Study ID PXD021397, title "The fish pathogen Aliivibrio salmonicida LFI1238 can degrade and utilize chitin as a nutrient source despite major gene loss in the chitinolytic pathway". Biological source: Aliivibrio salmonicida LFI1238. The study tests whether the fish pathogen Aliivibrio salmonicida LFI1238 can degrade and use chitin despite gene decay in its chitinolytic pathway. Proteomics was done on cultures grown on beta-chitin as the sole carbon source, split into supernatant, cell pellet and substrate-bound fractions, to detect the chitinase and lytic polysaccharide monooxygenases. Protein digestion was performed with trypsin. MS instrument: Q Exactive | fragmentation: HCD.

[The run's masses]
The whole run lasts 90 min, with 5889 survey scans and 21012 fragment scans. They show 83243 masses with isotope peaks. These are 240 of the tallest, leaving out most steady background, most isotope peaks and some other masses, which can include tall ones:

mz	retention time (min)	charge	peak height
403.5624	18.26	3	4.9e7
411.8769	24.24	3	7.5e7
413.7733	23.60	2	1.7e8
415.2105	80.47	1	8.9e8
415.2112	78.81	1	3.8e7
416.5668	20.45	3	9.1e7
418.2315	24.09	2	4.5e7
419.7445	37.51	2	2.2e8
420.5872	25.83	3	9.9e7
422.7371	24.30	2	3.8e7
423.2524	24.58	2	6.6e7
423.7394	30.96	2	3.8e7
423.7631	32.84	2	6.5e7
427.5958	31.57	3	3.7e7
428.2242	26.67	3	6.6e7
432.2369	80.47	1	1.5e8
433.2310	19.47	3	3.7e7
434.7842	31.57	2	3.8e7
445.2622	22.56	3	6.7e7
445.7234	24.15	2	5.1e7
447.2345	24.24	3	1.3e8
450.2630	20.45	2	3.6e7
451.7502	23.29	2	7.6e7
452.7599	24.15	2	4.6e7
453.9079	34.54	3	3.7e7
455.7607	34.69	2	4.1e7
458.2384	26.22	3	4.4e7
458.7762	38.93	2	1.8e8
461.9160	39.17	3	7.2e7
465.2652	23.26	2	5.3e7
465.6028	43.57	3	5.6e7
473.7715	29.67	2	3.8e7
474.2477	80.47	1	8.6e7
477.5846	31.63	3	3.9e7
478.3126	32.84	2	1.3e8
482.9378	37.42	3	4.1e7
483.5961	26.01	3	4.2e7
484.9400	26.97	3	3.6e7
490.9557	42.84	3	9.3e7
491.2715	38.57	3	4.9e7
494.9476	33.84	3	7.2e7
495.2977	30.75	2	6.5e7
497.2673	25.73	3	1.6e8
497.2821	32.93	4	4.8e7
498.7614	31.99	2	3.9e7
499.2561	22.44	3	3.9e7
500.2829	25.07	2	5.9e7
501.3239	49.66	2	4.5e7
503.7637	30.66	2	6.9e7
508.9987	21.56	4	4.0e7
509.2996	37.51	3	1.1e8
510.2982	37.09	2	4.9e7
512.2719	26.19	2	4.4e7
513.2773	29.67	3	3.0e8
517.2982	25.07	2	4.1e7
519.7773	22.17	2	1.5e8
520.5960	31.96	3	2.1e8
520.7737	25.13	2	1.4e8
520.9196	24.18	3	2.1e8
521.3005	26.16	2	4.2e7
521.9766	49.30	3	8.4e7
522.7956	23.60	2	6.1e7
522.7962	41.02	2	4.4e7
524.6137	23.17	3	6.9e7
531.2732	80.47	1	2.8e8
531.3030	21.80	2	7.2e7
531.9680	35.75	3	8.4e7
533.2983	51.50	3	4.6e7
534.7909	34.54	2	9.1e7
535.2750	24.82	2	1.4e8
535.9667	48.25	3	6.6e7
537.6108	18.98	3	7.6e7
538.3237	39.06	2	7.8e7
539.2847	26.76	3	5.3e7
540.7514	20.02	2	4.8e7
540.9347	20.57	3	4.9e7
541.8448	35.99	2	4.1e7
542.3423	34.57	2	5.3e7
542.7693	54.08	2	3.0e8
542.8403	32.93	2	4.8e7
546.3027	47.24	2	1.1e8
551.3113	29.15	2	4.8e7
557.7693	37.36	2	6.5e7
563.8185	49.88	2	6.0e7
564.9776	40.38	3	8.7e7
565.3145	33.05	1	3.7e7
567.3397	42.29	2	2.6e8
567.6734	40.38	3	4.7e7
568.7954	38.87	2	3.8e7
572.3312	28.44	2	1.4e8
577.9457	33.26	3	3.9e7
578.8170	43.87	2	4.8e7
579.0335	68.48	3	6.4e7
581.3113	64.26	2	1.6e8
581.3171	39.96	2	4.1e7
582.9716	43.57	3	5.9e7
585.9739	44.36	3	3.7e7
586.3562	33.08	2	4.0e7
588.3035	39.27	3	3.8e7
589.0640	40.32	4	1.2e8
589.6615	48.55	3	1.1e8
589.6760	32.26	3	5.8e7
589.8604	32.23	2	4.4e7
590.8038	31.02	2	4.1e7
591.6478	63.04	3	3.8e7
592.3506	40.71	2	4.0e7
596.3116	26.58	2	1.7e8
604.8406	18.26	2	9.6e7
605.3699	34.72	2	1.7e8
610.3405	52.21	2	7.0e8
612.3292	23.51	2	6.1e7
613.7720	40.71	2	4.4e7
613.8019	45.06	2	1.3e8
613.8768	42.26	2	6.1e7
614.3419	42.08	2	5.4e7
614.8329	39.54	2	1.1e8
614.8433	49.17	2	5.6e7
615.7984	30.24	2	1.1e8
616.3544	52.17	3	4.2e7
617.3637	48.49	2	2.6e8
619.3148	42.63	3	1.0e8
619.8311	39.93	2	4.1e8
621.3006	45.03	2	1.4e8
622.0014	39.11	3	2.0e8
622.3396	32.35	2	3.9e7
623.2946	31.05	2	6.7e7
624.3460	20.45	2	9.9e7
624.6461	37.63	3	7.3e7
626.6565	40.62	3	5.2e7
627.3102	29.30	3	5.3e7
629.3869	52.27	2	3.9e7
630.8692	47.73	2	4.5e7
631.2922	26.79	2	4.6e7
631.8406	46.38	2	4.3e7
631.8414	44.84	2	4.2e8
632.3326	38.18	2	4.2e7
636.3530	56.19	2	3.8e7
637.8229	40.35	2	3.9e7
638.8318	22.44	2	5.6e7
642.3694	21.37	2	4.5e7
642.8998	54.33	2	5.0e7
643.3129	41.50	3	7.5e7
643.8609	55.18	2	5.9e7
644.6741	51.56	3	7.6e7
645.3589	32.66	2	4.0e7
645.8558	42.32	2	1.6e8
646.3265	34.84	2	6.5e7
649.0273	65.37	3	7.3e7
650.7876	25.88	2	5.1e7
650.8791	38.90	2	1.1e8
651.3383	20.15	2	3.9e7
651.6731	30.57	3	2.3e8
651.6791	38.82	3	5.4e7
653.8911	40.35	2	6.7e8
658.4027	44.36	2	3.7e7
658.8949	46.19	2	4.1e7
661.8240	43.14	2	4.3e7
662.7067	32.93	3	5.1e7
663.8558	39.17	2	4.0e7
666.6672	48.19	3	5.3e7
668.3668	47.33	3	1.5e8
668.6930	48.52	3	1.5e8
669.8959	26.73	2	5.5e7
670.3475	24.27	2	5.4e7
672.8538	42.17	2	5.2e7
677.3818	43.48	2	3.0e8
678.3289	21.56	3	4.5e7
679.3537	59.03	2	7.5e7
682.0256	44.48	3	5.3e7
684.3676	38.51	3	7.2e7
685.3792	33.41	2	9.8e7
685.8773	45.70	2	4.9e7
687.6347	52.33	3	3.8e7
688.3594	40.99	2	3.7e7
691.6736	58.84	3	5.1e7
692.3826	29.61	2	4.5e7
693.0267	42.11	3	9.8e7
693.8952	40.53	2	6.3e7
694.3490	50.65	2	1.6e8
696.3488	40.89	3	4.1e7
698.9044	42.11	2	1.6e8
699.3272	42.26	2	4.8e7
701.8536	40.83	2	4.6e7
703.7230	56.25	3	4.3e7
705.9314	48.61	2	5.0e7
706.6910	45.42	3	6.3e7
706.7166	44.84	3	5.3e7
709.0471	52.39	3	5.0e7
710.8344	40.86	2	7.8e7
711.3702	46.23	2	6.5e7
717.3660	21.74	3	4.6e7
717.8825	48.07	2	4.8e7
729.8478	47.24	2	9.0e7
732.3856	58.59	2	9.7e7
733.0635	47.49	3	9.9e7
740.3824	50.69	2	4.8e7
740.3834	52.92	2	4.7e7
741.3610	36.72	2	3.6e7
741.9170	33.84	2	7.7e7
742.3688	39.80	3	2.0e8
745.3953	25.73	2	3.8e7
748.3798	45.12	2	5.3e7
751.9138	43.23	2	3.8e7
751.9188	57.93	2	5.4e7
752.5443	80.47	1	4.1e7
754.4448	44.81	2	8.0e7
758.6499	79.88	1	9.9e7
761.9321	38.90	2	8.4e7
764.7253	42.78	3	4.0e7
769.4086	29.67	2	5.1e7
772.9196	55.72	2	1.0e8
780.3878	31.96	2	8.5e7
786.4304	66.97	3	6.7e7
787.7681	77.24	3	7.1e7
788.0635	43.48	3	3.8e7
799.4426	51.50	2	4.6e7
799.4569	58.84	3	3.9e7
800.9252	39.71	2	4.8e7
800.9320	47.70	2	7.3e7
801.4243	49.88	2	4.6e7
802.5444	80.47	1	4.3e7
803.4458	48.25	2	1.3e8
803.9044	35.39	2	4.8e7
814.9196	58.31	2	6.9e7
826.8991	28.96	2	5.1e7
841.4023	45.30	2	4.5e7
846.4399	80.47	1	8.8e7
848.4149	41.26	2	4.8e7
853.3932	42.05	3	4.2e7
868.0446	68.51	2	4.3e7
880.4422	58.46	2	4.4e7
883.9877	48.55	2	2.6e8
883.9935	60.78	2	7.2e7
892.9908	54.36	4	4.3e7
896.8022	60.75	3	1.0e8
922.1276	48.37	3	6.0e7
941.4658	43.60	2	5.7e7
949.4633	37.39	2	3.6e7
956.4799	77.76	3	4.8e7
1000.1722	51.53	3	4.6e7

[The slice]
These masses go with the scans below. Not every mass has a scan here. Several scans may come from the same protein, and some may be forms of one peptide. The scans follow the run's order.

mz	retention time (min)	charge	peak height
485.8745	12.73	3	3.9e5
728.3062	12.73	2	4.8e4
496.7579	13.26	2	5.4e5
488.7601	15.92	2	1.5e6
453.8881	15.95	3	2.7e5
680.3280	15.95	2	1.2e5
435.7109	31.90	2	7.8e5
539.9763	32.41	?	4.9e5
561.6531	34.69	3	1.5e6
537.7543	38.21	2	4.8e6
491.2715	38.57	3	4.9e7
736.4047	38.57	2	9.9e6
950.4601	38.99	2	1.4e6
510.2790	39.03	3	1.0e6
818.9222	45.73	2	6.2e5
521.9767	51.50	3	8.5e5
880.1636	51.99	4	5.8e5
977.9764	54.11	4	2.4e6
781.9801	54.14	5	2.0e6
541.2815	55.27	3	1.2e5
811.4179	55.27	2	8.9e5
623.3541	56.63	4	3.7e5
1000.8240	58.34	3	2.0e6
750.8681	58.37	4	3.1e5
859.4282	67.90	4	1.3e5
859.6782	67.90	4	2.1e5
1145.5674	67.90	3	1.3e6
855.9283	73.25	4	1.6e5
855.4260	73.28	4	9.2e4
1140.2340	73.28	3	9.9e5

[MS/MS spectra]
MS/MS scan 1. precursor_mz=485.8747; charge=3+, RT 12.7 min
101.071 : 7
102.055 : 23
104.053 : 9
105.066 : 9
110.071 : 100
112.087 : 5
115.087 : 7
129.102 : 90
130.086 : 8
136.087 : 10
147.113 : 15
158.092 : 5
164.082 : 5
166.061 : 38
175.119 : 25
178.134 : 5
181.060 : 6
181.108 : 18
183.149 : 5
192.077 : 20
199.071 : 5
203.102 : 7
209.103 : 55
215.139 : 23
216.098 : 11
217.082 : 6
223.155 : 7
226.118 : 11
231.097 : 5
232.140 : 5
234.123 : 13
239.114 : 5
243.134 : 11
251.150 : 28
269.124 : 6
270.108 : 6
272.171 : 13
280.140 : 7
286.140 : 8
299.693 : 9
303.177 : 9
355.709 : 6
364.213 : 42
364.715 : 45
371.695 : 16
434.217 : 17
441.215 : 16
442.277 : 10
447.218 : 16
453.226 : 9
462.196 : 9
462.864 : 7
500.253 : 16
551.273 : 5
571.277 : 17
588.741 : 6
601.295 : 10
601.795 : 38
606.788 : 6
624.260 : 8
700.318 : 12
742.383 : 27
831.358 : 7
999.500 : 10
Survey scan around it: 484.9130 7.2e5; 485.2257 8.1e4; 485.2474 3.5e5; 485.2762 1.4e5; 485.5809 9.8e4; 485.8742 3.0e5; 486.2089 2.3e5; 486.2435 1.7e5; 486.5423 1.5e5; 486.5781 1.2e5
Annotation: y1 at 175.119; y2 at 303.177; y3 at 434.217; y4 at 571.277; y4²⁺ at 286.140; y5 at 700.318; y6 at 831.358; y9²⁺ at 588.741; y10²⁺ at 624.260; y11³⁺ at 462.196; b2 at 209.103; b3 at 280.140; y1-NH3 at 158.092; a2 at 181.108; Q immonium at 101.071; E immonium at 102.055; M immonium at 104.053; H immonium at 110.071; R-NH3 immonium at 112.087
Hits:
1) AHASEEMEHMQR [0.99]
From: Ferritin (ftnA, B6EGR6)

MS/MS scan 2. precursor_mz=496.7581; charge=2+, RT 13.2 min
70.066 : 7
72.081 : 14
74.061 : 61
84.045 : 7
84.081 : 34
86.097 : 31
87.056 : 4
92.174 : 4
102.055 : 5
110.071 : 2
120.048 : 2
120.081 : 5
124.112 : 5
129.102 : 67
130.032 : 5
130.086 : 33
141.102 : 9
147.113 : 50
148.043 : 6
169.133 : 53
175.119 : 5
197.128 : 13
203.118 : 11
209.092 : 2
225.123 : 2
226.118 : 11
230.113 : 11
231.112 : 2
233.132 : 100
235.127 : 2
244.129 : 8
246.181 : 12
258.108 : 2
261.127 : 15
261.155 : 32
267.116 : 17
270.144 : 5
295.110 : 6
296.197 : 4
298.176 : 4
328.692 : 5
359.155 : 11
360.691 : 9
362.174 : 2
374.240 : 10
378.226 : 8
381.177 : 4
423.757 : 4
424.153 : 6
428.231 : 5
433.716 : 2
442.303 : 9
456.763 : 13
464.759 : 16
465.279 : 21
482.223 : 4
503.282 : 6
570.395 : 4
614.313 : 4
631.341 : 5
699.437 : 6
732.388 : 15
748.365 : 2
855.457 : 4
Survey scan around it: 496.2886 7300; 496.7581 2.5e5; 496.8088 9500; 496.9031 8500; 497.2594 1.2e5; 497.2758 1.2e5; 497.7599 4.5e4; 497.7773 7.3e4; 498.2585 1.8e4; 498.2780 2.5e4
Annotation: y1 at 147.113; y2 at 261.155; y3 at 374.240; y4 at 503.282; y5 at 631.341; y6 at 732.388; b2 at 261.127; b3 at 362.174; y1-H2O at 129.102; y1-NH3 at 130.086; y2-NH3 at 244.129; y5-NH3 at 614.313; b2-CH4SO at 197.128; b3-CH4SO at 298.176; a1 at 120.048; a2 at 233.132; precursor-CH4SO²⁺ at 464.759; internal TQE at 359.155; T immonium at 74.061; E-H2O immonium at 84.045; K-NH3 immonium at 84.081; L/I immonium at 86.097; N immonium at 87.056; E immonium at 102.055
Hits:
1) M[Oxidation]ITQEINK [0.99]
From: Ferritin (ftnA, B6EGR6)
Apparently also in the isolation window: M[Oxidation]FEKPVVK/2 at m/z 497.28, with y2 at 246.181; b2 at 295.110; b3 at 424.153; y4 at 442.303; y5 at 570.395; y6 at 699.437; b6 at 748.365

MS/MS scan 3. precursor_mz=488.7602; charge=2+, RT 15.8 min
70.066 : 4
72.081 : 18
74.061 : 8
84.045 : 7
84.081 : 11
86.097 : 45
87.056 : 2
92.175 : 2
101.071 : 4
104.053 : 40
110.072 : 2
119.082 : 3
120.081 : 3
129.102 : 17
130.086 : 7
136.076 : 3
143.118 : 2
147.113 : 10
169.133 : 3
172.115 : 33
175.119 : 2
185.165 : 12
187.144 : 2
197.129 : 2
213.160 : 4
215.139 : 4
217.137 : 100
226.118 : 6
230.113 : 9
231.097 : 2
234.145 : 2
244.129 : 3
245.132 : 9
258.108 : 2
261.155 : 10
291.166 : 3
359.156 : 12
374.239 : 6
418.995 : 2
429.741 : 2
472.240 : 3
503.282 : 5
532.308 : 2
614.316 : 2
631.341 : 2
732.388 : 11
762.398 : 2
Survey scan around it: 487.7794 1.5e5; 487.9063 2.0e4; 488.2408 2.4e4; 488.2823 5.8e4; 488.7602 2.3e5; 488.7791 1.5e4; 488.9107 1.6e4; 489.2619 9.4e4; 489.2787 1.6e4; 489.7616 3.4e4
Compared with scan 2, the neutral mass is about 16.00 Da lighter. The peaks in common include scan 2's y1, y2, y3, y4, y5 and y6. Shifted by that mass: that scan's b2 to 245.132.
Annotation: y1 at 147.113; y2 at 261.155; y3 at 374.239; y4 at 503.282; y5 at 631.341; y6 at 732.388; b2 at 245.132; y1-H2O at 129.102; y1-NH3 at 130.086; y2-NH3 at 244.129; y5-NH3 at 614.316; a2 at 217.137; internal IT-CO at 187.144; internal IT-H2O at 197.129; internal IT at 215.139; internal TQ at 230.113; internal QE at 258.108; internal TQE at 359.156; internal ITQE at 472.240; T immonium at 74.061; E-H2O immonium at 84.045; K-NH3 immonium at 84.081; L/I immonium at 86.097; N immonium at 87.056; Q immonium at 101.071; M immonium at 104.053
Hits:
1) MITQEINK [0.99]
From: Ferritin (ftnA, B6EGR6)

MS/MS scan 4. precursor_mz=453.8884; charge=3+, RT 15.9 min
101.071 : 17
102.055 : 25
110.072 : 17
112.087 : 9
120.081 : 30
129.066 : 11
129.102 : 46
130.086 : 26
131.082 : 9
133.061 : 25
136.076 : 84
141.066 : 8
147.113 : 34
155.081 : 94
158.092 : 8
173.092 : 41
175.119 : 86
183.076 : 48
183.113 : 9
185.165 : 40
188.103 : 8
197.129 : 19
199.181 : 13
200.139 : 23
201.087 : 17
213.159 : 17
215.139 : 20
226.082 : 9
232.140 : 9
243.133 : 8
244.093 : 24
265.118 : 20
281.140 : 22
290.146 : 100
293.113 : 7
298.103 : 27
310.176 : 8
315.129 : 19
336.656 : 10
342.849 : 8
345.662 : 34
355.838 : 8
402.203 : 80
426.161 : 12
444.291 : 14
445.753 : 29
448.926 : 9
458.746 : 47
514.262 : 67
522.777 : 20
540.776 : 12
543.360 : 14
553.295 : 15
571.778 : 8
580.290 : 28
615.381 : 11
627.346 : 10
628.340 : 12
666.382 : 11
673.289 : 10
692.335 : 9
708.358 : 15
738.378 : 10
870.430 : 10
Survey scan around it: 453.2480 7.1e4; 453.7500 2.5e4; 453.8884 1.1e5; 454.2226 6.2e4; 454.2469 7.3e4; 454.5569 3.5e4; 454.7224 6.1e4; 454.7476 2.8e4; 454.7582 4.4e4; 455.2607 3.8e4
Annotation: y1 at 175.119; y2 at 290.146; y4²⁺ at 281.140; y5²⁺ at 345.662; y6²⁺ at 402.203; y7²⁺ at 458.746; y8²⁺ at 522.777; y9²⁺ at 580.290; b2 at 201.087; y1-NH3 at 158.092; y5-NH3 at 673.289; y5-H2O²⁺ at 336.656; y8-NH3²⁺ at 514.262; y9-NH3²⁺ at 571.778; b2-H2O at 183.076; b3-H2O at 298.103; b4-H2O at 426.161; a1 at 102.055; a2 at 173.092; internal LE-CO at 215.139; internal LE at 243.133; internal DQ at 244.093; internal ADQ at 315.129; Q immonium at 101.071; R-NH3 immonium at 112.087
Hits:
1) EADQLLERDDR [0.99]
From: Glucose-6-phosphate 1-dehydrogenase (zwf, B6ERV7)

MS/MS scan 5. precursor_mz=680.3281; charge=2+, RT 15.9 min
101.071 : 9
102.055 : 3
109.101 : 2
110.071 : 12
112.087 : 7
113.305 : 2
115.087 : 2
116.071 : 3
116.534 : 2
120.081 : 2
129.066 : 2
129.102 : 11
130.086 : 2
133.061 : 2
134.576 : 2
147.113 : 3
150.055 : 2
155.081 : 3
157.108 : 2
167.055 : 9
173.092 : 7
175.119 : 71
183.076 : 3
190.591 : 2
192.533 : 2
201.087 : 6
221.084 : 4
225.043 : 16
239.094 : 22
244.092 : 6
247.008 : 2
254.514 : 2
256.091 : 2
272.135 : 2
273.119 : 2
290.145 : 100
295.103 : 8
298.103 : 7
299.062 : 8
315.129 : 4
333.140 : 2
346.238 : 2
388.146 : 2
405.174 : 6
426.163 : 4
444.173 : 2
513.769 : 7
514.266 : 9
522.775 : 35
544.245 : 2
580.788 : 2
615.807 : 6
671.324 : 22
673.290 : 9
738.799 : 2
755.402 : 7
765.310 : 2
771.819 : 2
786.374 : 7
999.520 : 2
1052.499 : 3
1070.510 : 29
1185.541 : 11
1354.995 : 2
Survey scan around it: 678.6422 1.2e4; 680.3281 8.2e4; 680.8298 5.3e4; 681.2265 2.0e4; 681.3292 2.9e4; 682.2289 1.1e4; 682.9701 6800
Same neutral mass as scan 4, in a different charge state and at about the same time. The peaks in common include that scan's b2, y1, y2 and y8²⁺.
Annotation: y1 at 175.119; y2 at 290.145; y3 at 405.174; y8²⁺ at 522.775; y10²⁺ at 615.807; b2 at 201.087; b4 at 444.173; b9 at 1070.510; b10 at 1185.541; y1-H2O at 157.108; y2-H2O at 272.135; y2-NH3 at 273.119; y3-NH3 at 388.146; y4-NH3 at 544.245; y5-NH3 at 673.290; y6-NH3 at 786.374; y8-H2O²⁺ at 513.769; y8-NH3²⁺ at 514.266; b2-H2O at 183.076; b3-H2O at 298.103; b4-H2O at 426.163; b9-H2O at 1052.499; a1 at 102.055; a2 at 173.092; precursor-H2O²⁺ at 671.324; internal DQ at 244.092; internal ADQ at 315.129; Q immonium at 101.071; R-NH3 immonium at 112.087
Hits:
1) EADQLLERDDR [0.99]
From: Glucose-6-phosphate 1-dehydrogenase (zwf, B6ERV7)

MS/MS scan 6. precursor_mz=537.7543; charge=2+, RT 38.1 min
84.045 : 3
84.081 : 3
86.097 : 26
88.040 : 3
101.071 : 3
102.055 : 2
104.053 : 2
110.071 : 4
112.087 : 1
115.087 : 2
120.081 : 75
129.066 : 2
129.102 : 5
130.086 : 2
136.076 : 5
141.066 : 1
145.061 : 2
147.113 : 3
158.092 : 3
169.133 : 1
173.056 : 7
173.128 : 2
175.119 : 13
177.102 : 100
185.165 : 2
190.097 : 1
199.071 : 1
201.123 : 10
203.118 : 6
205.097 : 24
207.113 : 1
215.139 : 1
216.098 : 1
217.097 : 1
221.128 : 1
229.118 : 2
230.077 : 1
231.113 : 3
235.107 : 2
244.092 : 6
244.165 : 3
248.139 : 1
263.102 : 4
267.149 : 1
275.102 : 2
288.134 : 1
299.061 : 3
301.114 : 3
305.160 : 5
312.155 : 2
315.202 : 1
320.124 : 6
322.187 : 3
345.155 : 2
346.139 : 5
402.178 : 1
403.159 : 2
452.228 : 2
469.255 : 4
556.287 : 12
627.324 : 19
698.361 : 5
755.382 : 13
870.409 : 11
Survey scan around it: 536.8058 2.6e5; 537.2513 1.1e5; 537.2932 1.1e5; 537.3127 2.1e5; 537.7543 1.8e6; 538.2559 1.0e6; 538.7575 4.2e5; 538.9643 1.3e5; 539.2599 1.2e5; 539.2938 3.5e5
Annotation: y1 at 175.119; y2 at 322.187; y3 at 469.255; y4 at 556.287; y5 at 627.324; y6 at 698.361; y7 at 755.382; y8 at 870.409; b2 at 205.097; b3 at 320.124; y1-NH3 at 158.092; y2-NH3 at 305.160; y3-NH3 at 452.228; a2 at 177.102; internal GA-CO at 101.071; internal GA at 129.066; internal DG-CO at 145.061; internal DG at 173.056; internal SF-CO at 207.113; internal SF-H2O at 217.097; internal SF at 235.107; internal DGA at 244.092; internal FD at 263.102; D immonium at 88.040; R-NH3 immonium at 112.087; F immonium at 120.081
Hits:
1) GFDGAASFFR [0.99]
From: Ferritin (ftnA, B6EGR6)

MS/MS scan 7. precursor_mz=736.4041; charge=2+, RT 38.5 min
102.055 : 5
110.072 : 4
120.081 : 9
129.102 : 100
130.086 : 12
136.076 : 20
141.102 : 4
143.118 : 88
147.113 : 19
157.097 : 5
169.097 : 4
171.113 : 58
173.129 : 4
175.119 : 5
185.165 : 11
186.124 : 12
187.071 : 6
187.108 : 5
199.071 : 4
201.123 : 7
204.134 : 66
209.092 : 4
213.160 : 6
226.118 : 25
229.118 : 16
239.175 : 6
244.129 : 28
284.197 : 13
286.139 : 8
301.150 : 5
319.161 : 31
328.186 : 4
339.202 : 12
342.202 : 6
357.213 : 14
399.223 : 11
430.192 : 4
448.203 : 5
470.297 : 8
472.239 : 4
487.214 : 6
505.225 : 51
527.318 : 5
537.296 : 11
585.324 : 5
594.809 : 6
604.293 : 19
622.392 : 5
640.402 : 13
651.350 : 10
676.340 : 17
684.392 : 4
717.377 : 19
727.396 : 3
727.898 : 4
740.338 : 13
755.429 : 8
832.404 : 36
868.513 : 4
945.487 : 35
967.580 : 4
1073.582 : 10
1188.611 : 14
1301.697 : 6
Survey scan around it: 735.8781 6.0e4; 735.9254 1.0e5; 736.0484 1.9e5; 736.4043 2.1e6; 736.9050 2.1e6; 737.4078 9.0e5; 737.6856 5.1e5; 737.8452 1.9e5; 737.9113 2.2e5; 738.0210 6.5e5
Annotation: y1 at 147.113; y2 at 204.134; y3 at 319.161; y4 at 448.203; y5 at 505.225; y6 at 604.293; y7 at 717.377; y8 at 832.404; y9 at 945.487; y10 at 1073.582; y10²⁺ at 537.296; y11 at 1188.611; y11²⁺ at 594.809; y12 at 1301.697; y12²⁺ at 651.350; b2 at 171.113; b3 at 284.197; b4 at 399.223; b5 at 527.318; b6 at 640.402; b7 at 755.429; b8 at 868.513; b9 at 967.580; y1-H2O at 129.102; y1-NH3 at 130.086; y2-H2O at 186.124; y2-NH3 at 187.108; y3-H2O at 301.150; y4-H2O at 430.192; y5-H2O at 487.214; b6-H2O at 622.392; a2 at 143.118; precursor-H2O²⁺ at 727.396; internal VG at 157.097; internal LV-CO at 185.165; internal GE at 187.071; internal LD-CO at 201.123; internal LV at 213.160; internal LD at 229.118; internal DK at 244.129; internal VGE at 286.139; internal DLV at 328.186; internal ILD at 342.202; internal LDK at 357.213; internal ILDK at 470.297; internal DKID at 472.239; E immonium at 102.055; precursor-H2O²⁺ isotope at 727.898
Hits:
1) GILDKIDLVGEDGK [0.99]
From: Ferritin (ftnA, B6EGR6)

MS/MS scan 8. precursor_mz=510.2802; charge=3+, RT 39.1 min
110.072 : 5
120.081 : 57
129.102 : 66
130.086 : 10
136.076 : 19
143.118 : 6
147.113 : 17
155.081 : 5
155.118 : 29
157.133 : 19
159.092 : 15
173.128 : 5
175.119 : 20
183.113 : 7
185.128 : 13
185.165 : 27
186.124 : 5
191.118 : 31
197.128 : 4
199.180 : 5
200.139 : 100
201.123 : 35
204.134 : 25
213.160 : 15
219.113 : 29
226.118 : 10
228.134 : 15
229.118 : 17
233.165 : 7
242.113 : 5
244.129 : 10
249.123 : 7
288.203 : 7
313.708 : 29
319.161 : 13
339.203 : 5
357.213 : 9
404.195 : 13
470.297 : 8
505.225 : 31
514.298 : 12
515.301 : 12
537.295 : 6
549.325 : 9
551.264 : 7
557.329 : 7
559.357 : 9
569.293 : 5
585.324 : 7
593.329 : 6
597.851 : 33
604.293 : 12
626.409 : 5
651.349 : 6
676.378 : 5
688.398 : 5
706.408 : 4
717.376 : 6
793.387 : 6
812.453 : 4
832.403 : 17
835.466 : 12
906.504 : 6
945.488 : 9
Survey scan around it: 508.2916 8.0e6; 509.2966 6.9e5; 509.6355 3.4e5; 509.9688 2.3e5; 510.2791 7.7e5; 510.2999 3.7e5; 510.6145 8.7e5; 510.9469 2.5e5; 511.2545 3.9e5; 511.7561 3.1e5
Against scan 7, the neutral mass is about 57.03 Da heavier. Shared peaks include scan 7's y3, y5, y6, y7, y8, y9, y10²⁺ and y12²⁺. Moved by the same mass: that scan's b2 to 228.134, b7 to 812.453.
Annotation: y1 at 147.113; y2 at 204.134; y3 at 319.161; y5 at 505.225; y6 at 604.293; y7 at 717.376; y8 at 832.403; y9 at 945.488; y10²⁺ at 537.295; y12²⁺ at 651.349; b2 at 228.134; b7 at 812.453; y1-H2O at 129.102; y1-NH3 at 130.086; y2-H2O at 186.124; a2 at 200.139; internal LDK at 357.213; internal ILDK at 470.297
Hits:
1) [Carbamidomethyl]-GILDKIDLVGEDGK [0.70]
From: Ferritin (ftnA, B6EGR6), if the peptide is right

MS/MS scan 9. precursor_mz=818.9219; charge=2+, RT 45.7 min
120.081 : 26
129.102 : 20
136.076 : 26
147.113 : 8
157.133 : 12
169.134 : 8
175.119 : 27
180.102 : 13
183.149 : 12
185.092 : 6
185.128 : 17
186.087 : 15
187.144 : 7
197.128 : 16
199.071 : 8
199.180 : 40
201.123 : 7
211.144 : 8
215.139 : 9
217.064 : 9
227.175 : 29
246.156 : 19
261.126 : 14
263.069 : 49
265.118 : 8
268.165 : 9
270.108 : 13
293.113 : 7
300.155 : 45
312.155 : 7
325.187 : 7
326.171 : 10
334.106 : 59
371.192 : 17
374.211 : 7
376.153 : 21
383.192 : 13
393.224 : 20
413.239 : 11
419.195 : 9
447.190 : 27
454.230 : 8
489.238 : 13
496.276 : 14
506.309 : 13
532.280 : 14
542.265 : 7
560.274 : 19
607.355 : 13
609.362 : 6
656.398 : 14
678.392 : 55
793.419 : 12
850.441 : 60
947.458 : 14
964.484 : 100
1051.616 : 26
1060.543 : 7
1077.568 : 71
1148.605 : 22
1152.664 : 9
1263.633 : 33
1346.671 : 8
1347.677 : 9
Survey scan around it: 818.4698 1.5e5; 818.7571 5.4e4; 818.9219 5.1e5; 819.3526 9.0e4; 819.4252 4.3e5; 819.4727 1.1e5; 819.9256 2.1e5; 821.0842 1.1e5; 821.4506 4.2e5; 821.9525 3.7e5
Annotation: y1 at 175.119; y2 at 246.156; y3 at 393.224; y4 at 506.309; y5 at 607.355; y6 at 678.392; y7 at 793.419; y8 at 850.441; y9 at 964.484; y10 at 1077.568; y11 at 1148.605; y12 at 1263.633; b2 at 227.175; b3 at 374.211; b4 at 489.238; b5 at 560.274; y9-NH3 at 947.458; y10-NH3 at 1060.543; y13-CH4SO at 1346.671; b5-CH4SO at 496.276; b5-H2O at 542.265; b6-CH4SO at 609.362; a2 at 199.180; a5 at 532.280; internal AL-CO at 157.133; internal AL at 185.128; internal TL-CO at 187.144; internal TL-H2O at 197.128; internal TL at 215.139; internal LM[Oxidation] at 261.126; internal M[Oxidation]D at 263.069; internal M[Oxidation]DA at 334.106; internal LM[Oxidation]D at 376.153; internal LM[Oxidation]DA at 447.190; F immonium at 120.081; y13-CH4SO isotope at 1347.677
Hits:
1) LLM[Oxidation]DALNGDATLFAR [0.99]
From: Glucose-6-phosphate 1-dehydrogenase (zwf, B6ERV7)
Apparently also in the isolation window: ADLALTPLNAPVAIEK/2 at m/z 818.47, with y1 at 147.113; b3 at 300.155; b4 at 371.192; y6 at 656.398; y10 at 1051.616; y11 at 1152.664

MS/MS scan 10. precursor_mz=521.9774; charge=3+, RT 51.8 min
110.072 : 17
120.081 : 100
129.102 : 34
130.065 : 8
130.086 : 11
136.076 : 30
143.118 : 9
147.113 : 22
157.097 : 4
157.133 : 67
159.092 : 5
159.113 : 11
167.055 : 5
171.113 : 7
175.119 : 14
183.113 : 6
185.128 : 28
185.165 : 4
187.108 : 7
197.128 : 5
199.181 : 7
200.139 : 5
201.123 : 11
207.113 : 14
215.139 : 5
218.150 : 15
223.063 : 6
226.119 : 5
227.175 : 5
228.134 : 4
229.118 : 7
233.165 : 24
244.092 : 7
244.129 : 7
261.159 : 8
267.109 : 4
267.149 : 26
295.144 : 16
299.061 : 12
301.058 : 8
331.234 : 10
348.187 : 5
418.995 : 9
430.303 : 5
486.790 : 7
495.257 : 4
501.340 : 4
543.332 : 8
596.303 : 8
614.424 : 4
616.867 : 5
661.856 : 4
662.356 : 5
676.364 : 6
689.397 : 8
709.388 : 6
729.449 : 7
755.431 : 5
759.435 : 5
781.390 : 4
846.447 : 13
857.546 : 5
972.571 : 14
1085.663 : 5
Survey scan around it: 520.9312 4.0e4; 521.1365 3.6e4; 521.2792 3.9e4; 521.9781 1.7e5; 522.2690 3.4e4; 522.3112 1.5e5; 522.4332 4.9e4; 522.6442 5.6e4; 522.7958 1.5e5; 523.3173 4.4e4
Annotation: y1 at 147.113; y2 at 218.150; y3 at 331.234; y4 at 430.303; y5 at 501.340; y6 at 614.424; y7 at 729.449; y8 at 857.546; y9 at 972.571; y9²⁺ at 486.790; y10 at 1085.663; y10²⁺ at 543.332; y11²⁺ at 616.867; b2 at 185.128; y1-H2O at 129.102; y1-NH3 at 130.086; y2-H2O at 200.139; y2-NH3 at 201.123; a2 at 157.133; internal AV-CO at 143.118; internal AV at 171.113; internal ID at 229.118; internal LF-CO at 233.165; internal DK at 244.129; internal LF at 261.159; internal FF-CO at 267.149; internal FF at 295.144; F immonium at 120.081
Hits:
1) ALFFIDKDLAVLAK [0.99]
From: Ferritin (ftnA, B6EGR6)

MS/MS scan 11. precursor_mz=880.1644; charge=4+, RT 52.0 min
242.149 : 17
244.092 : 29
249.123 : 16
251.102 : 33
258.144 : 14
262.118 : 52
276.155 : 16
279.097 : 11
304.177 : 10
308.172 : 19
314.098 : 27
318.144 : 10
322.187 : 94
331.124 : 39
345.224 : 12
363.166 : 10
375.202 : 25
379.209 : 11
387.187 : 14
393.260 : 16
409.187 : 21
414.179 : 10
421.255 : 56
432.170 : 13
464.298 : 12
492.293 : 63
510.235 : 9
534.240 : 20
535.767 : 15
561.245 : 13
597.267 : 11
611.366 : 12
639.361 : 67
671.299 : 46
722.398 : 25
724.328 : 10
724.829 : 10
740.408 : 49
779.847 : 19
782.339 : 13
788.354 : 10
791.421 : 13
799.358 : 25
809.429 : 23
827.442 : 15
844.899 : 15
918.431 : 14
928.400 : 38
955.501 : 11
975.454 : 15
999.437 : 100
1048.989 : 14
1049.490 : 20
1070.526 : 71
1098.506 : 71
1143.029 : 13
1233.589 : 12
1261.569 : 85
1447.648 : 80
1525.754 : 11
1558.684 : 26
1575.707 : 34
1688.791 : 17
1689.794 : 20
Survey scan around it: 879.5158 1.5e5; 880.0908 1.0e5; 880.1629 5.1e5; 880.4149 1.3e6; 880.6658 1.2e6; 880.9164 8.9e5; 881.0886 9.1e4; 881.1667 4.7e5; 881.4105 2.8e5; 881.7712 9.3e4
Annotation: y2 at 276.155; y4 at 534.240; y5 at 671.299; y6 at 799.358; y7 at 928.400; y8 at 999.437; y9 at 1098.506; y10 at 1261.569; y11 at 1447.648; y11²⁺ at 724.328; y12 at 1575.707; y12²⁺ at 788.354; y13 at 1688.791; y13²⁺ at 844.899; y14²⁺ at 918.431; y15²⁺ at 975.454; y16²⁺ at 1048.989; y18²⁺ at 1143.029; b3 at 322.187; b4 at 421.255; b5 at 492.293; b6 at 639.361; b7 at 740.408; b8 at 827.442; b9 at 955.501; b10 at 1070.526; b10²⁺ at 535.767; b11 at 1233.589; y2-H2O at 258.144; y3-H2O at 387.187; y12-NH3 at 1558.684; y12-NH3²⁺ at 779.847; b3-H2O at 304.177; b7-H2O at 722.398; b8-H2O at 809.429; a4 at 393.260; a5 at 464.298; a6 at 611.366; internal LQ at 242.149; internal QD at 244.092; internal FT at 249.123; internal YS at 251.102; internal FN at 262.118; internal DY at 279.097; internal AHV at 308.172; internal SQD at 331.124; internal TFN at 363.166; internal NFL at 375.202; internal AHVA at 379.209; internal FNF at 409.187; internal TSQD at 432.170; internal TFNF at 510.235; y11²⁺ isotope at 724.829; y16²⁺ isotope at 1049.490; y13 isotope at 1689.794
Hits:
1) LAHVAFTSQDYSTFNFLQWYVAEQHEEEK [0.99]
From: Ferritin (ftnA, B6EGR6)

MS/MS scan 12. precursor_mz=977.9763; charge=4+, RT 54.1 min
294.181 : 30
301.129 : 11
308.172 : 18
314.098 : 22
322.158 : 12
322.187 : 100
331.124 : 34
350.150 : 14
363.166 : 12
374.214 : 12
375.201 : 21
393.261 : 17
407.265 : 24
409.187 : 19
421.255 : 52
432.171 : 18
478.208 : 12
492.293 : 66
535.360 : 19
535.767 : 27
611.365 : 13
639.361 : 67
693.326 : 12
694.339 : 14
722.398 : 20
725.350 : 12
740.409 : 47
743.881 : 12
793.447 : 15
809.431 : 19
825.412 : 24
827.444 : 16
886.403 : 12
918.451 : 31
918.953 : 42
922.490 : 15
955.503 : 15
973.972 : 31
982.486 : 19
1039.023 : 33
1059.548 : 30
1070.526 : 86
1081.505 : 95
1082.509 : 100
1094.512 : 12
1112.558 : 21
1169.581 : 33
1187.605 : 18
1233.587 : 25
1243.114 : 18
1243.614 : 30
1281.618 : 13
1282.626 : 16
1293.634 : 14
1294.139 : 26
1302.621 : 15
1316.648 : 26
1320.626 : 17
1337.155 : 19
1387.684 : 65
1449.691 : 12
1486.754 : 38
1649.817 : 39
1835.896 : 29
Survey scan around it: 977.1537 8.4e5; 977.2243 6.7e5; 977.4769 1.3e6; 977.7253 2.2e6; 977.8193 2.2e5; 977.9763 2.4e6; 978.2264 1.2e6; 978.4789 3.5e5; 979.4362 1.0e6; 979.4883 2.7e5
Annotation: y2 at 294.181; y3 at 407.265; y4 at 535.360; y6 at 793.447; y7 at 922.490; y8 at 1059.548; y9 at 1187.605; y10 at 1316.648; y11 at 1387.684; y11²⁺ at 694.339; y12 at 1486.754; y12²⁺ at 743.881; y13 at 1649.817; y13²⁺ at 825.412; y14 at 1835.896; y14²⁺ at 918.451; y15²⁺ at 982.486; y16²⁺ at 1039.023; y17²⁺ at 1112.558; y18²⁺ at 1169.581; y19²⁺ at 1243.114; y20²⁺ at 1293.634; y21²⁺ at 1337.155; b3 at 322.187; b4 at 421.255; b5 at 492.293; b6 at 639.361; b7 at 740.409; b8 at 827.444; b9 at 955.503; b10 at 1070.526; b10²⁺ at 535.767; b11 at 1233.587; b12 at 1320.626; b27³⁺ at 1081.505; y15-NH3²⁺ at 973.972; b7-H2O at 722.398; b8-H2O at 809.431; b12-H2O at 1302.621; a4 at 393.261; a6 at 611.365; internal AHV at 308.172; internal WY-CO at 322.158; internal SQD at 331.124; internal WY at 350.150; internal TFN at 363.166; internal NFL at 375.201; internal FNF at 409.187; internal TSQD at 432.171; internal QWY at 478.208; y14²⁺ isotope at 918.953; y19²⁺ isotope at 1243.614; y20²⁺ isotope at 1294.139
Hits:
1) LAHVAFTSQDYSTFNFLQWYVAEQHEEEKLFK picked at isotope +3 [0.99]
From: Ferritin (ftnA, B6EGR6)

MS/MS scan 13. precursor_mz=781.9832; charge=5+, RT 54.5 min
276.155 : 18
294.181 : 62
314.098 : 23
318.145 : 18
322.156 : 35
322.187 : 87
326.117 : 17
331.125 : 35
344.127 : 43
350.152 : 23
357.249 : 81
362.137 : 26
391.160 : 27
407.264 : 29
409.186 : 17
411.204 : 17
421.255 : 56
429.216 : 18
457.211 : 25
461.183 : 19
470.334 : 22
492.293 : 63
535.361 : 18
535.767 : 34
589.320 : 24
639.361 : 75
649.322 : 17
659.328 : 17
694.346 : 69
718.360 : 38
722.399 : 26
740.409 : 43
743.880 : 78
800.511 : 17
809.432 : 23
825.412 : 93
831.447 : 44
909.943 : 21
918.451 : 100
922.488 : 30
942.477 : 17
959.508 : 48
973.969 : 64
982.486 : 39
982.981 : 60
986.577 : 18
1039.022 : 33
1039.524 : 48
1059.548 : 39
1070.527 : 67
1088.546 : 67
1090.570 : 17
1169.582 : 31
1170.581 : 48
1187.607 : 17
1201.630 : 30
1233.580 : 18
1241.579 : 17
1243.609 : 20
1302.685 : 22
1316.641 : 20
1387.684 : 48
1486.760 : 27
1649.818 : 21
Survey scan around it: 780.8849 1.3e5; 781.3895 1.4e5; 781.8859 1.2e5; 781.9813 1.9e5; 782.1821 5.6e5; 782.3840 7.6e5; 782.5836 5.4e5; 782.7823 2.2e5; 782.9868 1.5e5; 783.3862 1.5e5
Relative to scan 11, this peptide measures about 388.25 Da heavier. Shared peaks include scan 11's b3, b4, b5, b6, b7, b10, b10²⁺ and b11. Shifted by that mass: scan 11's y4 to 922.488 (y7 here), y5 to 1059.548 (y8 here), y6 to 1187.607 (y9 here), y7 to 1316.641 (y10 here), y8 to 1387.684 (y11 here).
Annotation: y2 at 294.181; y3 at 407.264; y4 at 535.361; y7 at 922.488; y8 at 1059.548; y9 at 1187.607; y10 at 1316.641; y11 at 1387.684; y11²⁺ at 694.346; y12 at 1486.760; y12²⁺ at 743.880; y13 at 1649.818; y13²⁺ at 825.412; y14²⁺ at 918.451; y15²⁺ at 982.486; y16²⁺ at 1039.022; y18²⁺ at 1169.582; b3 at 322.187; b4 at 421.255; b5 at 492.293; b6 at 639.361; b7 at 740.409; b10 at 1070.527; b10²⁺ at 535.767; b11 at 1233.580; y9-NH3 at 1170.581; y14-NH3²⁺ at 909.943; y15-NH3²⁺ at 973.969; b7-H2O at 722.399; b8-H2O at 809.432; internal WY-CO at 322.156; internal SQD at 331.125; internal WY at 350.152; internal FNF at 409.186; y15²⁺ isotope at 982.981; y16²⁺ isotope at 1039.524
Hits:
1) LAHVAFTSQDYSTFNFLQWYVAEQHEEEKLFK [0.99]
From: Ferritin (ftnA, B6EGR6)

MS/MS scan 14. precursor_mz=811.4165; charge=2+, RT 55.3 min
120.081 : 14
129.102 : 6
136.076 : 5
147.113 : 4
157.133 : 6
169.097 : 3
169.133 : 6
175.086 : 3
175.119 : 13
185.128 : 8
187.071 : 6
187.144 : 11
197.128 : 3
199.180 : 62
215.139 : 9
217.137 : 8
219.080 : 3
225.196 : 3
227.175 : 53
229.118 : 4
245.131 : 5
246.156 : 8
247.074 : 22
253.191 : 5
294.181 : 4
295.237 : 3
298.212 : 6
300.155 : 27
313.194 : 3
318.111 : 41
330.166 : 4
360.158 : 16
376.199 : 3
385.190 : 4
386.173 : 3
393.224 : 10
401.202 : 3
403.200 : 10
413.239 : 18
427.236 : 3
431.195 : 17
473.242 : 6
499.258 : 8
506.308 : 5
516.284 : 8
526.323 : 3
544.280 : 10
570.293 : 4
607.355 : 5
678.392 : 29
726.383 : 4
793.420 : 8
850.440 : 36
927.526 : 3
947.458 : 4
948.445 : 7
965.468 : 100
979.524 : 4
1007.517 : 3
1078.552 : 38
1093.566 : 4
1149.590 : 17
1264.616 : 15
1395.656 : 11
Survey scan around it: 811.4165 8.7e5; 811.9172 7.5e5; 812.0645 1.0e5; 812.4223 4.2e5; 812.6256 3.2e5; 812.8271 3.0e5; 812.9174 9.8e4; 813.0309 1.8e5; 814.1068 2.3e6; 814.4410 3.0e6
Relative to scan 9, this peptide measures about 15.01 Da lighter. Shared peaks include scan 9's y1, y2, y3, y4, y5, y6, y7 and y8.
Annotation: y1 at 175.119; y2 at 246.156; y3 at 393.224; y4 at 506.308; y5 at 607.355; y6 at 678.392; y7 at 793.420; y8 at 850.440; y9 at 965.468; y10 at 1078.552; y11 at 1149.590; y12 at 1264.616; y13 at 1395.656; b2 at 227.175; b4 at 473.242; b5 at 544.280; y3-NH3 at 376.199; y9-H2O at 947.458; y9-NH3 at 948.445; a2 at 199.180; a5 at 516.284; internal AL-CO at 157.133; internal AL at 185.128; internal DA at 187.071; internal TL-CO at 187.144; internal TL-H2O at 197.128; internal TL at 215.139; internal LM-CO at 217.137; internal MD-CO at 219.080; internal LN[Deamidated] at 229.118; internal LM at 245.131; internal MD at 247.074; internal DAL at 300.155; internal MDA at 318.111; internal LMD at 360.158; internal DATL at 401.202; internal LMDA at 431.195; F immonium at 120.081
Hits:
1) LLMDALN[Deamidated]GDATLFAR [0.99]
From: Glucose-6-phosphate 1-dehydrogenase (zwf, B6ERV7)

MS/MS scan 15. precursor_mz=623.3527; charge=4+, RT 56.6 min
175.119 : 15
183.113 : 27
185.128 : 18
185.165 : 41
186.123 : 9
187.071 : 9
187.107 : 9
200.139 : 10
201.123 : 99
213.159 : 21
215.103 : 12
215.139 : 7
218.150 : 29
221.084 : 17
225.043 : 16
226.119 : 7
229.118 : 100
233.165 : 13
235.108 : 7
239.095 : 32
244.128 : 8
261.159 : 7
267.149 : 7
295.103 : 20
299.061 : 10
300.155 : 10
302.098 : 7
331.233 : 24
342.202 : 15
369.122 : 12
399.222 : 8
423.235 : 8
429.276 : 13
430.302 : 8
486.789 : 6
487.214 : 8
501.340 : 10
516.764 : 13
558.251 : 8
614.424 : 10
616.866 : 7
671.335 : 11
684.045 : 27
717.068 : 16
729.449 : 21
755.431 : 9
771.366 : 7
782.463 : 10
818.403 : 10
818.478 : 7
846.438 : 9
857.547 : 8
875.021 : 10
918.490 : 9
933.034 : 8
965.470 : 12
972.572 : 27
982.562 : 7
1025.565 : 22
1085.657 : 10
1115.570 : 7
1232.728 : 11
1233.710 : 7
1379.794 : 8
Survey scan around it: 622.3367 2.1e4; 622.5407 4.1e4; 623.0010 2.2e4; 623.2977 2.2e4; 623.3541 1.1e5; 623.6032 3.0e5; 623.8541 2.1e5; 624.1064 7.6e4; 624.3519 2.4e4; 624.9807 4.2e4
Relative to scan 10, this peptide measures about 926.47 Da heavier. Shared peaks include scan 10's y5, y6, y7, y8, y9, y9²⁺, y10 and y11²⁺.
Annotation: y2 at 218.150; y3 at 331.233; y4 at 430.302; y5 at 501.340; y6 at 614.424; y7 at 729.449; y8 at 857.547; y8²⁺ at 429.276; y9 at 972.572; y9²⁺ at 486.789; y10 at 1085.657; y11 at 1232.728; y11²⁺ at 616.866; y12 at 1379.794; y14²⁺ at 782.463; y16²⁺ at 875.021; y19²⁺ at 1025.565; y19³⁺ at 684.045; y20³⁺ at 717.068; b2 at 229.118; b3 at 342.202; y2-H2O at 200.139; a2 at 201.123; internal AL at 185.128; internal LV-CO at 185.165; internal GK at 186.123; internal GE at 187.071; internal LV at 213.159; internal LF-CO at 233.165; internal DK at 244.128; internal LF at 261.159; internal DLA at 300.155; internal GED at 302.098; internal LVGE at 399.222
Hits:
1) IDLVGEDGKALFFIDKDLAVLAK [0.99]
From: Ferritin (ftnA, B6EGR6)

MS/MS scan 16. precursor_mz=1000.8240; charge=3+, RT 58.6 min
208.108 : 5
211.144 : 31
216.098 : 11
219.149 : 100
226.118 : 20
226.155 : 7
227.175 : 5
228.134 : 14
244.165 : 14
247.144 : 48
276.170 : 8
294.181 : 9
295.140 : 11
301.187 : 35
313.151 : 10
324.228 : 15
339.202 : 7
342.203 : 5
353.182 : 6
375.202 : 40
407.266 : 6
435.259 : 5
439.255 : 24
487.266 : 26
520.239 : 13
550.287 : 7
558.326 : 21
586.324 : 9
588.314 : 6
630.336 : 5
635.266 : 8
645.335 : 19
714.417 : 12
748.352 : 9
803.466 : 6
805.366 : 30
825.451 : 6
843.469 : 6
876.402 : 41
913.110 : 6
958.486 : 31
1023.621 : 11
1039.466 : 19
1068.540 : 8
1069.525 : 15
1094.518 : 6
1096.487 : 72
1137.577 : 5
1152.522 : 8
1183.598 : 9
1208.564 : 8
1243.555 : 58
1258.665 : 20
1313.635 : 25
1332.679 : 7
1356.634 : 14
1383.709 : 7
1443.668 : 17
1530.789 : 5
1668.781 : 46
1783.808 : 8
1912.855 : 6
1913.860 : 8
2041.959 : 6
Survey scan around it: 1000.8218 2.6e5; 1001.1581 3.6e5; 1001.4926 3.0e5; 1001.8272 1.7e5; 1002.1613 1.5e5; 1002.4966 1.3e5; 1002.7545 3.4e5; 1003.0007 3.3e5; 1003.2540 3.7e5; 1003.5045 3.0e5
Annotation: y2 at 244.165; y3 at 301.187; y4 at 487.266; y5 at 588.314; y6 at 645.335; y7 at 805.366; y8 at 876.402; y9 at 1039.466; y9²⁺ at 520.239; y10 at 1096.487; y11 at 1243.555; y12 at 1356.634; y13 at 1443.668; y15 at 1668.781; y16 at 1783.808; y17 at 1912.855; y19²⁺ at 1094.518; y21²⁺ at 1208.564; y23²⁺ at 1313.635; b2 at 247.144; b3 at 375.202; b11 at 1332.679; y2-H2O at 226.155; a2 at 219.149; internal PI at 211.144; internal QS at 216.098; internal QP at 226.118; internal IL at 227.175; internal VQ at 228.134; internal FK at 276.170; internal PQS-H2O at 295.140; internal PQS at 313.151; internal PIL at 324.228; internal QPI at 339.202; internal ILD at 342.203; internal PILD at 439.255; internal PILDF at 586.324; internal PILDFK at 714.417; y17 isotope at 1913.860
Hits:
1) FVQPILDFKEDPQSLFGYAC[Carbamidomethyl]GTWGPK [0.99]
From: Glucose-6-phosphate 1-dehydrogenase (zwf, B6ERV7)

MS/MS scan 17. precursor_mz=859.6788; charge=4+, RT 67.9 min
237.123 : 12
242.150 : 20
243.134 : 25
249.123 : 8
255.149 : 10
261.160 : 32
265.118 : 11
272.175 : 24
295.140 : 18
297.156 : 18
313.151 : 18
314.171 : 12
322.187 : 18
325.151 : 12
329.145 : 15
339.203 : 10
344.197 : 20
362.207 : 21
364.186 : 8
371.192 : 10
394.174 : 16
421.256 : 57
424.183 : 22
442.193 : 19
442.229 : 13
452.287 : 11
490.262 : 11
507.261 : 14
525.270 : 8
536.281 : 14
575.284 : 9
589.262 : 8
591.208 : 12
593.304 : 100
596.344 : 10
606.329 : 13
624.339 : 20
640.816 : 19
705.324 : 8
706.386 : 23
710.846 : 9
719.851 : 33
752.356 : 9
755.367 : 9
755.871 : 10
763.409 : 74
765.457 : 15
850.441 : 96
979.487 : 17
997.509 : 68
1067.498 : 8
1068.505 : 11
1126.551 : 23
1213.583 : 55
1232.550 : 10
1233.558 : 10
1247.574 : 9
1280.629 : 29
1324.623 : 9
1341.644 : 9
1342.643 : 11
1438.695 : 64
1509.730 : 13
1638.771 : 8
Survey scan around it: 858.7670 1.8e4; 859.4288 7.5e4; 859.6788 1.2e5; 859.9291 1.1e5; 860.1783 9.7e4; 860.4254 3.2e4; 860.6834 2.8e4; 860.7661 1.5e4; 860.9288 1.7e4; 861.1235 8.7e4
Annotation: y2 at 322.187; y3 at 421.256; y4 at 536.281; y5 at 593.304; y5²⁺ at 297.156; y6 at 706.386; y7 at 763.409; y8 at 850.441; y9 at 997.509; y10 at 1126.551; y11 at 1213.583; y12 at 1341.644; y13 at 1438.695; y13²⁺ at 719.851; y14 at 1509.730; y14²⁺ at 755.367; y15 at 1638.771; b2 at 261.160; b3 at 362.207; b4 at 525.270; b5 at 624.339; b11 at 1232.550; y12-NH3 at 1324.623; y13-H2O²⁺ at 710.846; b3-H2O at 344.197; b4-H2O at 507.261; b5-H2O at 606.329; b10-H2O at 1067.498; a5 at 596.344; internal TY-CO at 237.123; internal LGA at 242.150; internal IE at 243.134; internal FT at 249.123; internal TY at 265.118; internal PQS-H2O at 295.140; internal PQS at 313.151; internal AIE at 314.171; internal TYV at 364.186; internal GAIE at 371.192; internal PQSE at 442.193; internal PILGA at 452.287; internal PQSEF at 589.262; y14²⁺ isotope at 755.871; b10-H2O isotope at 1068.505; b11 isotope at 1233.558; y12 isotope at 1342.643
Hits:
1) LFTYVSETGSM[Oxidation]PILGAIEAPQSEFSGLGDVFR picked at isotope +1 [0.99]
From: Ferritin (ftnA, B6EGR6)

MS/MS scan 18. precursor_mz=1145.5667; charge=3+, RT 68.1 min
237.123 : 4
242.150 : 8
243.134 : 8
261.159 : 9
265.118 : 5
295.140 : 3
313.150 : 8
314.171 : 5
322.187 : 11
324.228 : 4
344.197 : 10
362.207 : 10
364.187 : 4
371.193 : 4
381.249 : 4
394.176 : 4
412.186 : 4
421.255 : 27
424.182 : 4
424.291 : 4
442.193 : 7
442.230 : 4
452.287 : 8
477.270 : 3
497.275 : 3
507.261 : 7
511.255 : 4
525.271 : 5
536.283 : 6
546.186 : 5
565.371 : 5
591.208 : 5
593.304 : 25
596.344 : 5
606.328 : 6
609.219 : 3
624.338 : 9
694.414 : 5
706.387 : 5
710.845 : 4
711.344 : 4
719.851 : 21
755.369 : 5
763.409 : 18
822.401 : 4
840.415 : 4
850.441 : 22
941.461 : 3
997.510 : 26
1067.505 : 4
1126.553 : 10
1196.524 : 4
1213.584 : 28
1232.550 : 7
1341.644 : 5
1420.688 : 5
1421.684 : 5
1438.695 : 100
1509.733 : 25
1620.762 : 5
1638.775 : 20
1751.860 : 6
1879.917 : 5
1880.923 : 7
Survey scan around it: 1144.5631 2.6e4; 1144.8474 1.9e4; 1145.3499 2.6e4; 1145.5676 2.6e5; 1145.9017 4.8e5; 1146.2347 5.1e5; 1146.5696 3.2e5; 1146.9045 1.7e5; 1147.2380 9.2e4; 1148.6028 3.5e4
Annotation: y2 at 322.187; y3 at 421.255; y4 at 536.283; y5 at 593.304; y6 at 706.387; y7 at 763.409; y8 at 850.441; y9 at 997.510; y10 at 1126.553; y11 at 1213.584; y12 at 1341.644; y13 at 1438.695; y13²⁺ at 719.851; y14 at 1509.733; y14²⁺ at 755.369; y15 at 1638.775; y16 at 1751.860; y18 at 1879.917; b2 at 261.159; b3 at 362.207; b4 at 525.271; b5 at 624.338; b7 at 840.415; b8 at 941.461; b11 at 1232.550; y13-H2O at 1420.688; y13-H2O²⁺ at 710.845; y13-NH3²⁺ at 711.344; y15-H2O at 1620.762; b3-H2O at 344.197; b4-H2O at 507.261; b5-H2O at 606.328; b7-H2O at 822.401; b10-H2O at 1067.505; a4 at 497.275; a5 at 596.344; internal TY-CO at 237.123; internal LGA at 242.150; internal IE at 243.134; internal TY at 265.118; internal PQS-H2O at 295.140; internal PQS at 313.150; internal AIE at 314.171; internal PIL at 324.228; internal TYV at 364.187; internal GAIE at 371.193; internal PILG at 381.249; internal FTY-H2O at 394.176; internal FTY at 412.186; internal PQSE at 442.193; internal PILGA at 452.287; internal FTYV at 511.255; internal PILGAI at 565.371; y13-H2O isotope at 1421.684; y18 isotope at 1880.923
Hits:
1) LFTYVSETGSM[Oxidation]PILGAIEAPQSEFSGLGDVFR [0.99]
From: Ferritin (ftnA, B6EGR6)

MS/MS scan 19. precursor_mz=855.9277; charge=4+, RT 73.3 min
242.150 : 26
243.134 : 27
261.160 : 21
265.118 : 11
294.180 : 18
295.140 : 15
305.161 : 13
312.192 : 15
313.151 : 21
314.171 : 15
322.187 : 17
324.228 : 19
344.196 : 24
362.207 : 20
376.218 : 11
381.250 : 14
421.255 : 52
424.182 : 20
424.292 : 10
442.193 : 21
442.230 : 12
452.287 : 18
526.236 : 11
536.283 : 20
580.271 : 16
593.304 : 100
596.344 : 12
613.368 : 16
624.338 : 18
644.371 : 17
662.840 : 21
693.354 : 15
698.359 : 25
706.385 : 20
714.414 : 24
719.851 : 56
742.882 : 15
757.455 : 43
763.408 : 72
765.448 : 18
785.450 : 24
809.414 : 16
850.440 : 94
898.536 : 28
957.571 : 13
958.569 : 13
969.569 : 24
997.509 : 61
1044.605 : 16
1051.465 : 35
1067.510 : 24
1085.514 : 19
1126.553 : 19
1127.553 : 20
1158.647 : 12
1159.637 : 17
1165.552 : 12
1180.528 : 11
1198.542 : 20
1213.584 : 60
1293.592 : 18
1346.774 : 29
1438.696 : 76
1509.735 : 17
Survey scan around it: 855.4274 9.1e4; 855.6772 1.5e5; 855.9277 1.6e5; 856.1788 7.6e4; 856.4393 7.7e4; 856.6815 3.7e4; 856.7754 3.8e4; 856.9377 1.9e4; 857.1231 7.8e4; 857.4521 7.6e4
Annotation: y2 at 322.187; y3 at 421.255; y4 at 536.283; y5 at 593.304; y6 at 706.385; y7 at 763.408; y8 at 850.440; y9 at 997.509; y10 at 1126.553; y11 at 1213.584; y13 at 1438.696; y13²⁺ at 719.851; y14 at 1509.735; b2 at 261.160; b3 at 362.207; b5 at 624.338; b10 at 1085.514; y2-NH3 at 305.161; b3-H2O at 344.196; b6-H2O at 693.354; b10-H2O at 1067.510; b11-H2O at 1198.542; a5 at 596.344; internal LGA at 242.150; internal IE at 243.134; internal TY at 265.118; internal PQS-H2O at 295.140; internal PQS at 313.151; internal AIE at 314.171; internal PIL at 324.228; internal PILG at 381.250; internal PQSE at 442.193; internal PILGA at 452.287; y10 isotope at 1127.553
Hits:
1) LFTYVSETGSMPILGAIEAPQSEFSGLGDVFR picked at isotope +2 [0.99]
From: Ferritin (ftnA, B6EGR6)

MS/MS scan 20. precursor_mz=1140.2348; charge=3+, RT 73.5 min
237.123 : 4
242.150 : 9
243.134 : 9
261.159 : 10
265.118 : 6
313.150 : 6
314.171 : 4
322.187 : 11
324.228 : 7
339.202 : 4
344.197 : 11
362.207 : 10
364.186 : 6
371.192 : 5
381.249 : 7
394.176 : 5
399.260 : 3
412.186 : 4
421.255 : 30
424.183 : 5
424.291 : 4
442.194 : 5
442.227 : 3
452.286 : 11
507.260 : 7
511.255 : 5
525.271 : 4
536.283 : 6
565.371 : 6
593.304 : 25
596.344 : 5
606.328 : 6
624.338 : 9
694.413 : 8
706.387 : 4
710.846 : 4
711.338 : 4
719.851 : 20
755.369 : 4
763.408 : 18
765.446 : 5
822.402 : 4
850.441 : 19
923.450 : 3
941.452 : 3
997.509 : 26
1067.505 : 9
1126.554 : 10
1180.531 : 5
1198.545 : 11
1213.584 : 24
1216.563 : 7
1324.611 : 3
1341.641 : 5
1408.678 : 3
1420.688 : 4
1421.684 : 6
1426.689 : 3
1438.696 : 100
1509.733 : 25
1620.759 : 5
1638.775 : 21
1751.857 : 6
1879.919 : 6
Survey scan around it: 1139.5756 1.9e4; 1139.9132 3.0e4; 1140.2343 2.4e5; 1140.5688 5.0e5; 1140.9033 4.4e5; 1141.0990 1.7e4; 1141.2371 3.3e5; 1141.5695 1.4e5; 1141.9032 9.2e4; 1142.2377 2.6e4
Relative to scan 18, the neutral mass is about 16.00 Da lighter. Shared peaks include scan 18's y12, y13, y13²⁺, y14, y14²⁺, y15, y16 and y18. Shifted by that mass: that scan's b11 to 1216.563.
Annotation: y2 at 322.187; y3 at 421.255; y4 at 536.283; y5 at 593.304; y6 at 706.387; y7 at 763.408; y8 at 850.441; y9 at 997.509; y10 at 1126.554; y11 at 1213.584; y12 at 1341.641; y13 at 1438.696; y13²⁺ at 719.851; y14 at 1509.733; y14²⁺ at 755.369; y15 at 1638.775; y16 at 1751.857; y18 at 1879.919; b2 at 261.159; b3 at 362.207; b4 at 525.271; b5 at 624.338; b11 at 1216.563; b13 at 1426.689; y12-NH3 at 1324.611; y13-H2O at 1420.688; y13-H2O²⁺ at 710.846; y13-NH3²⁺ at 711.338; y15-H2O at 1620.759; b3-H2O at 344.197; b4-H2O at 507.260; b5-H2O at 606.328; b7-H2O at 822.402; b8-H2O at 923.450; b10-H2O at 1067.505; b11-H2O at 1198.545; b13-H2O at 1408.678; a5 at 596.344; internal TY-CO at 237.123; internal LGA at 242.150; internal IE at 243.134; internal TY at 265.118; internal PQS at 313.150; internal AIE at 314.171; internal PIL at 324.228; internal TYV at 364.186; internal GAIE at 371.192; internal PILG at 381.249; internal FTY-H2O at 394.176; internal FTY at 412.186; internal PQSE at 442.194; internal PILGA at 452.286; internal FTYV at 511.255; internal PILGAI at 565.371; y13-H2O isotope at 1421.684
Hits:
1) LFTYVSETGSMPILGAIEAPQSEFSGLGDVFR [0.99]
From: Ferritin (ftnA, B6EGR6)

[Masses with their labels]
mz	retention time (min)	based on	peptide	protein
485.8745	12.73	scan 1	AHASEEMEHMQR	ftnA
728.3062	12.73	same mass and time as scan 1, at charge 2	AHASEEMEHMQR	ftnA
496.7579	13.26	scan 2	M[Oxidation]ITQEINK	ftnA
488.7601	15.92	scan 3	MITQEINK	ftnA
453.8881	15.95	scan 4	EADQLLERDDR	zwf
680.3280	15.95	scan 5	EADQLLERDDR	zwf
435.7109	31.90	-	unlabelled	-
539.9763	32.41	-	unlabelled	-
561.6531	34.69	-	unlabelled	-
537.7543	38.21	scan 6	GFDGAASFFR	ftnA
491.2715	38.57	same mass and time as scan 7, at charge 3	GILDKIDLVGEDGK	ftnA
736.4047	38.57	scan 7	GILDKIDLVGEDGK	ftnA
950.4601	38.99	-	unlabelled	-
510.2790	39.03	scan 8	[Carbamidomethyl]-GILDKIDLVGEDGK (uncertain)	ftnA, if the peptide is right
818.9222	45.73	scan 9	LLM[Oxidation]DALNGDATLFAR	zwf
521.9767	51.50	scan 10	ALFFIDKDLAVLAK	ftnA
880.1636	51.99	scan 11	LAHVAFTSQDYSTFNFLQWYVAEQHEEEK	ftnA
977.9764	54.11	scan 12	LAHVAFTSQDYSTFNFLQWYVAEQHEEEKLFK picked at isotope +3	ftnA
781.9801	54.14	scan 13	LAHVAFTSQDYSTFNFLQWYVAEQHEEEKLFK	ftnA
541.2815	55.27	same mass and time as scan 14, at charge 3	LLMDALN[Deamidated]GDATLFAR	zwf
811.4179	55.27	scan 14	LLMDALN[Deamidated]GDATLFAR	zwf
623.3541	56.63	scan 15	IDLVGEDGKALFFIDKDLAVLAK	ftnA
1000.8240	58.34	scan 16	FVQPILDFKEDPQSLFGYAC[Carbamidomethyl]GTWGPK	zwf
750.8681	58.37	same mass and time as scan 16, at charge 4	FVQPILDFKEDPQSLFGYAC[Carbamidomethyl]GTWGPK	zwf
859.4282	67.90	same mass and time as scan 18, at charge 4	LFTYVSETGSM[Oxidation]PILGAIEAPQSEFSGLGDVFR	ftnA
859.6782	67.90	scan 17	LFTYVSETGSM[Oxidation]PILGAIEAPQSEFSGLGDVFR picked at isotope +1	ftnA
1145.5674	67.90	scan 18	LFTYVSETGSM[Oxidation]PILGAIEAPQSEFSGLGDVFR	ftnA
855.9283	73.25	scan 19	LFTYVSETGSMPILGAIEAPQSEFSGLGDVFR picked at isotope +2	ftnA
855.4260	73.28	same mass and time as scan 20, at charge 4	LFTYVSETGSMPILGAIEAPQSEFSGLGDVFR	ftnA
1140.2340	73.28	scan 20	LFTYVSETGSMPILGAIEAPQSEFSGLGDVFR	ftnA

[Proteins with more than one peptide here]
- Scans 1, 2, 3, 6, 7, 10, 11, 12, 13, 15, 17, 18, 19 and 20: 9 peptides of Ferritin (ftnA, B6EGR6). These scans cover residues 35-88 and 96-163 of its 175 residues. Scan 8 may belong here too.
- Scans 4, 5, 9, 14 and 16: 3 peptides of Glucose-6-phosphate 1-dehydrogenase (zwf, B6ERV7). These scans cover residues 423-437 and 447-483 of its 500 residues.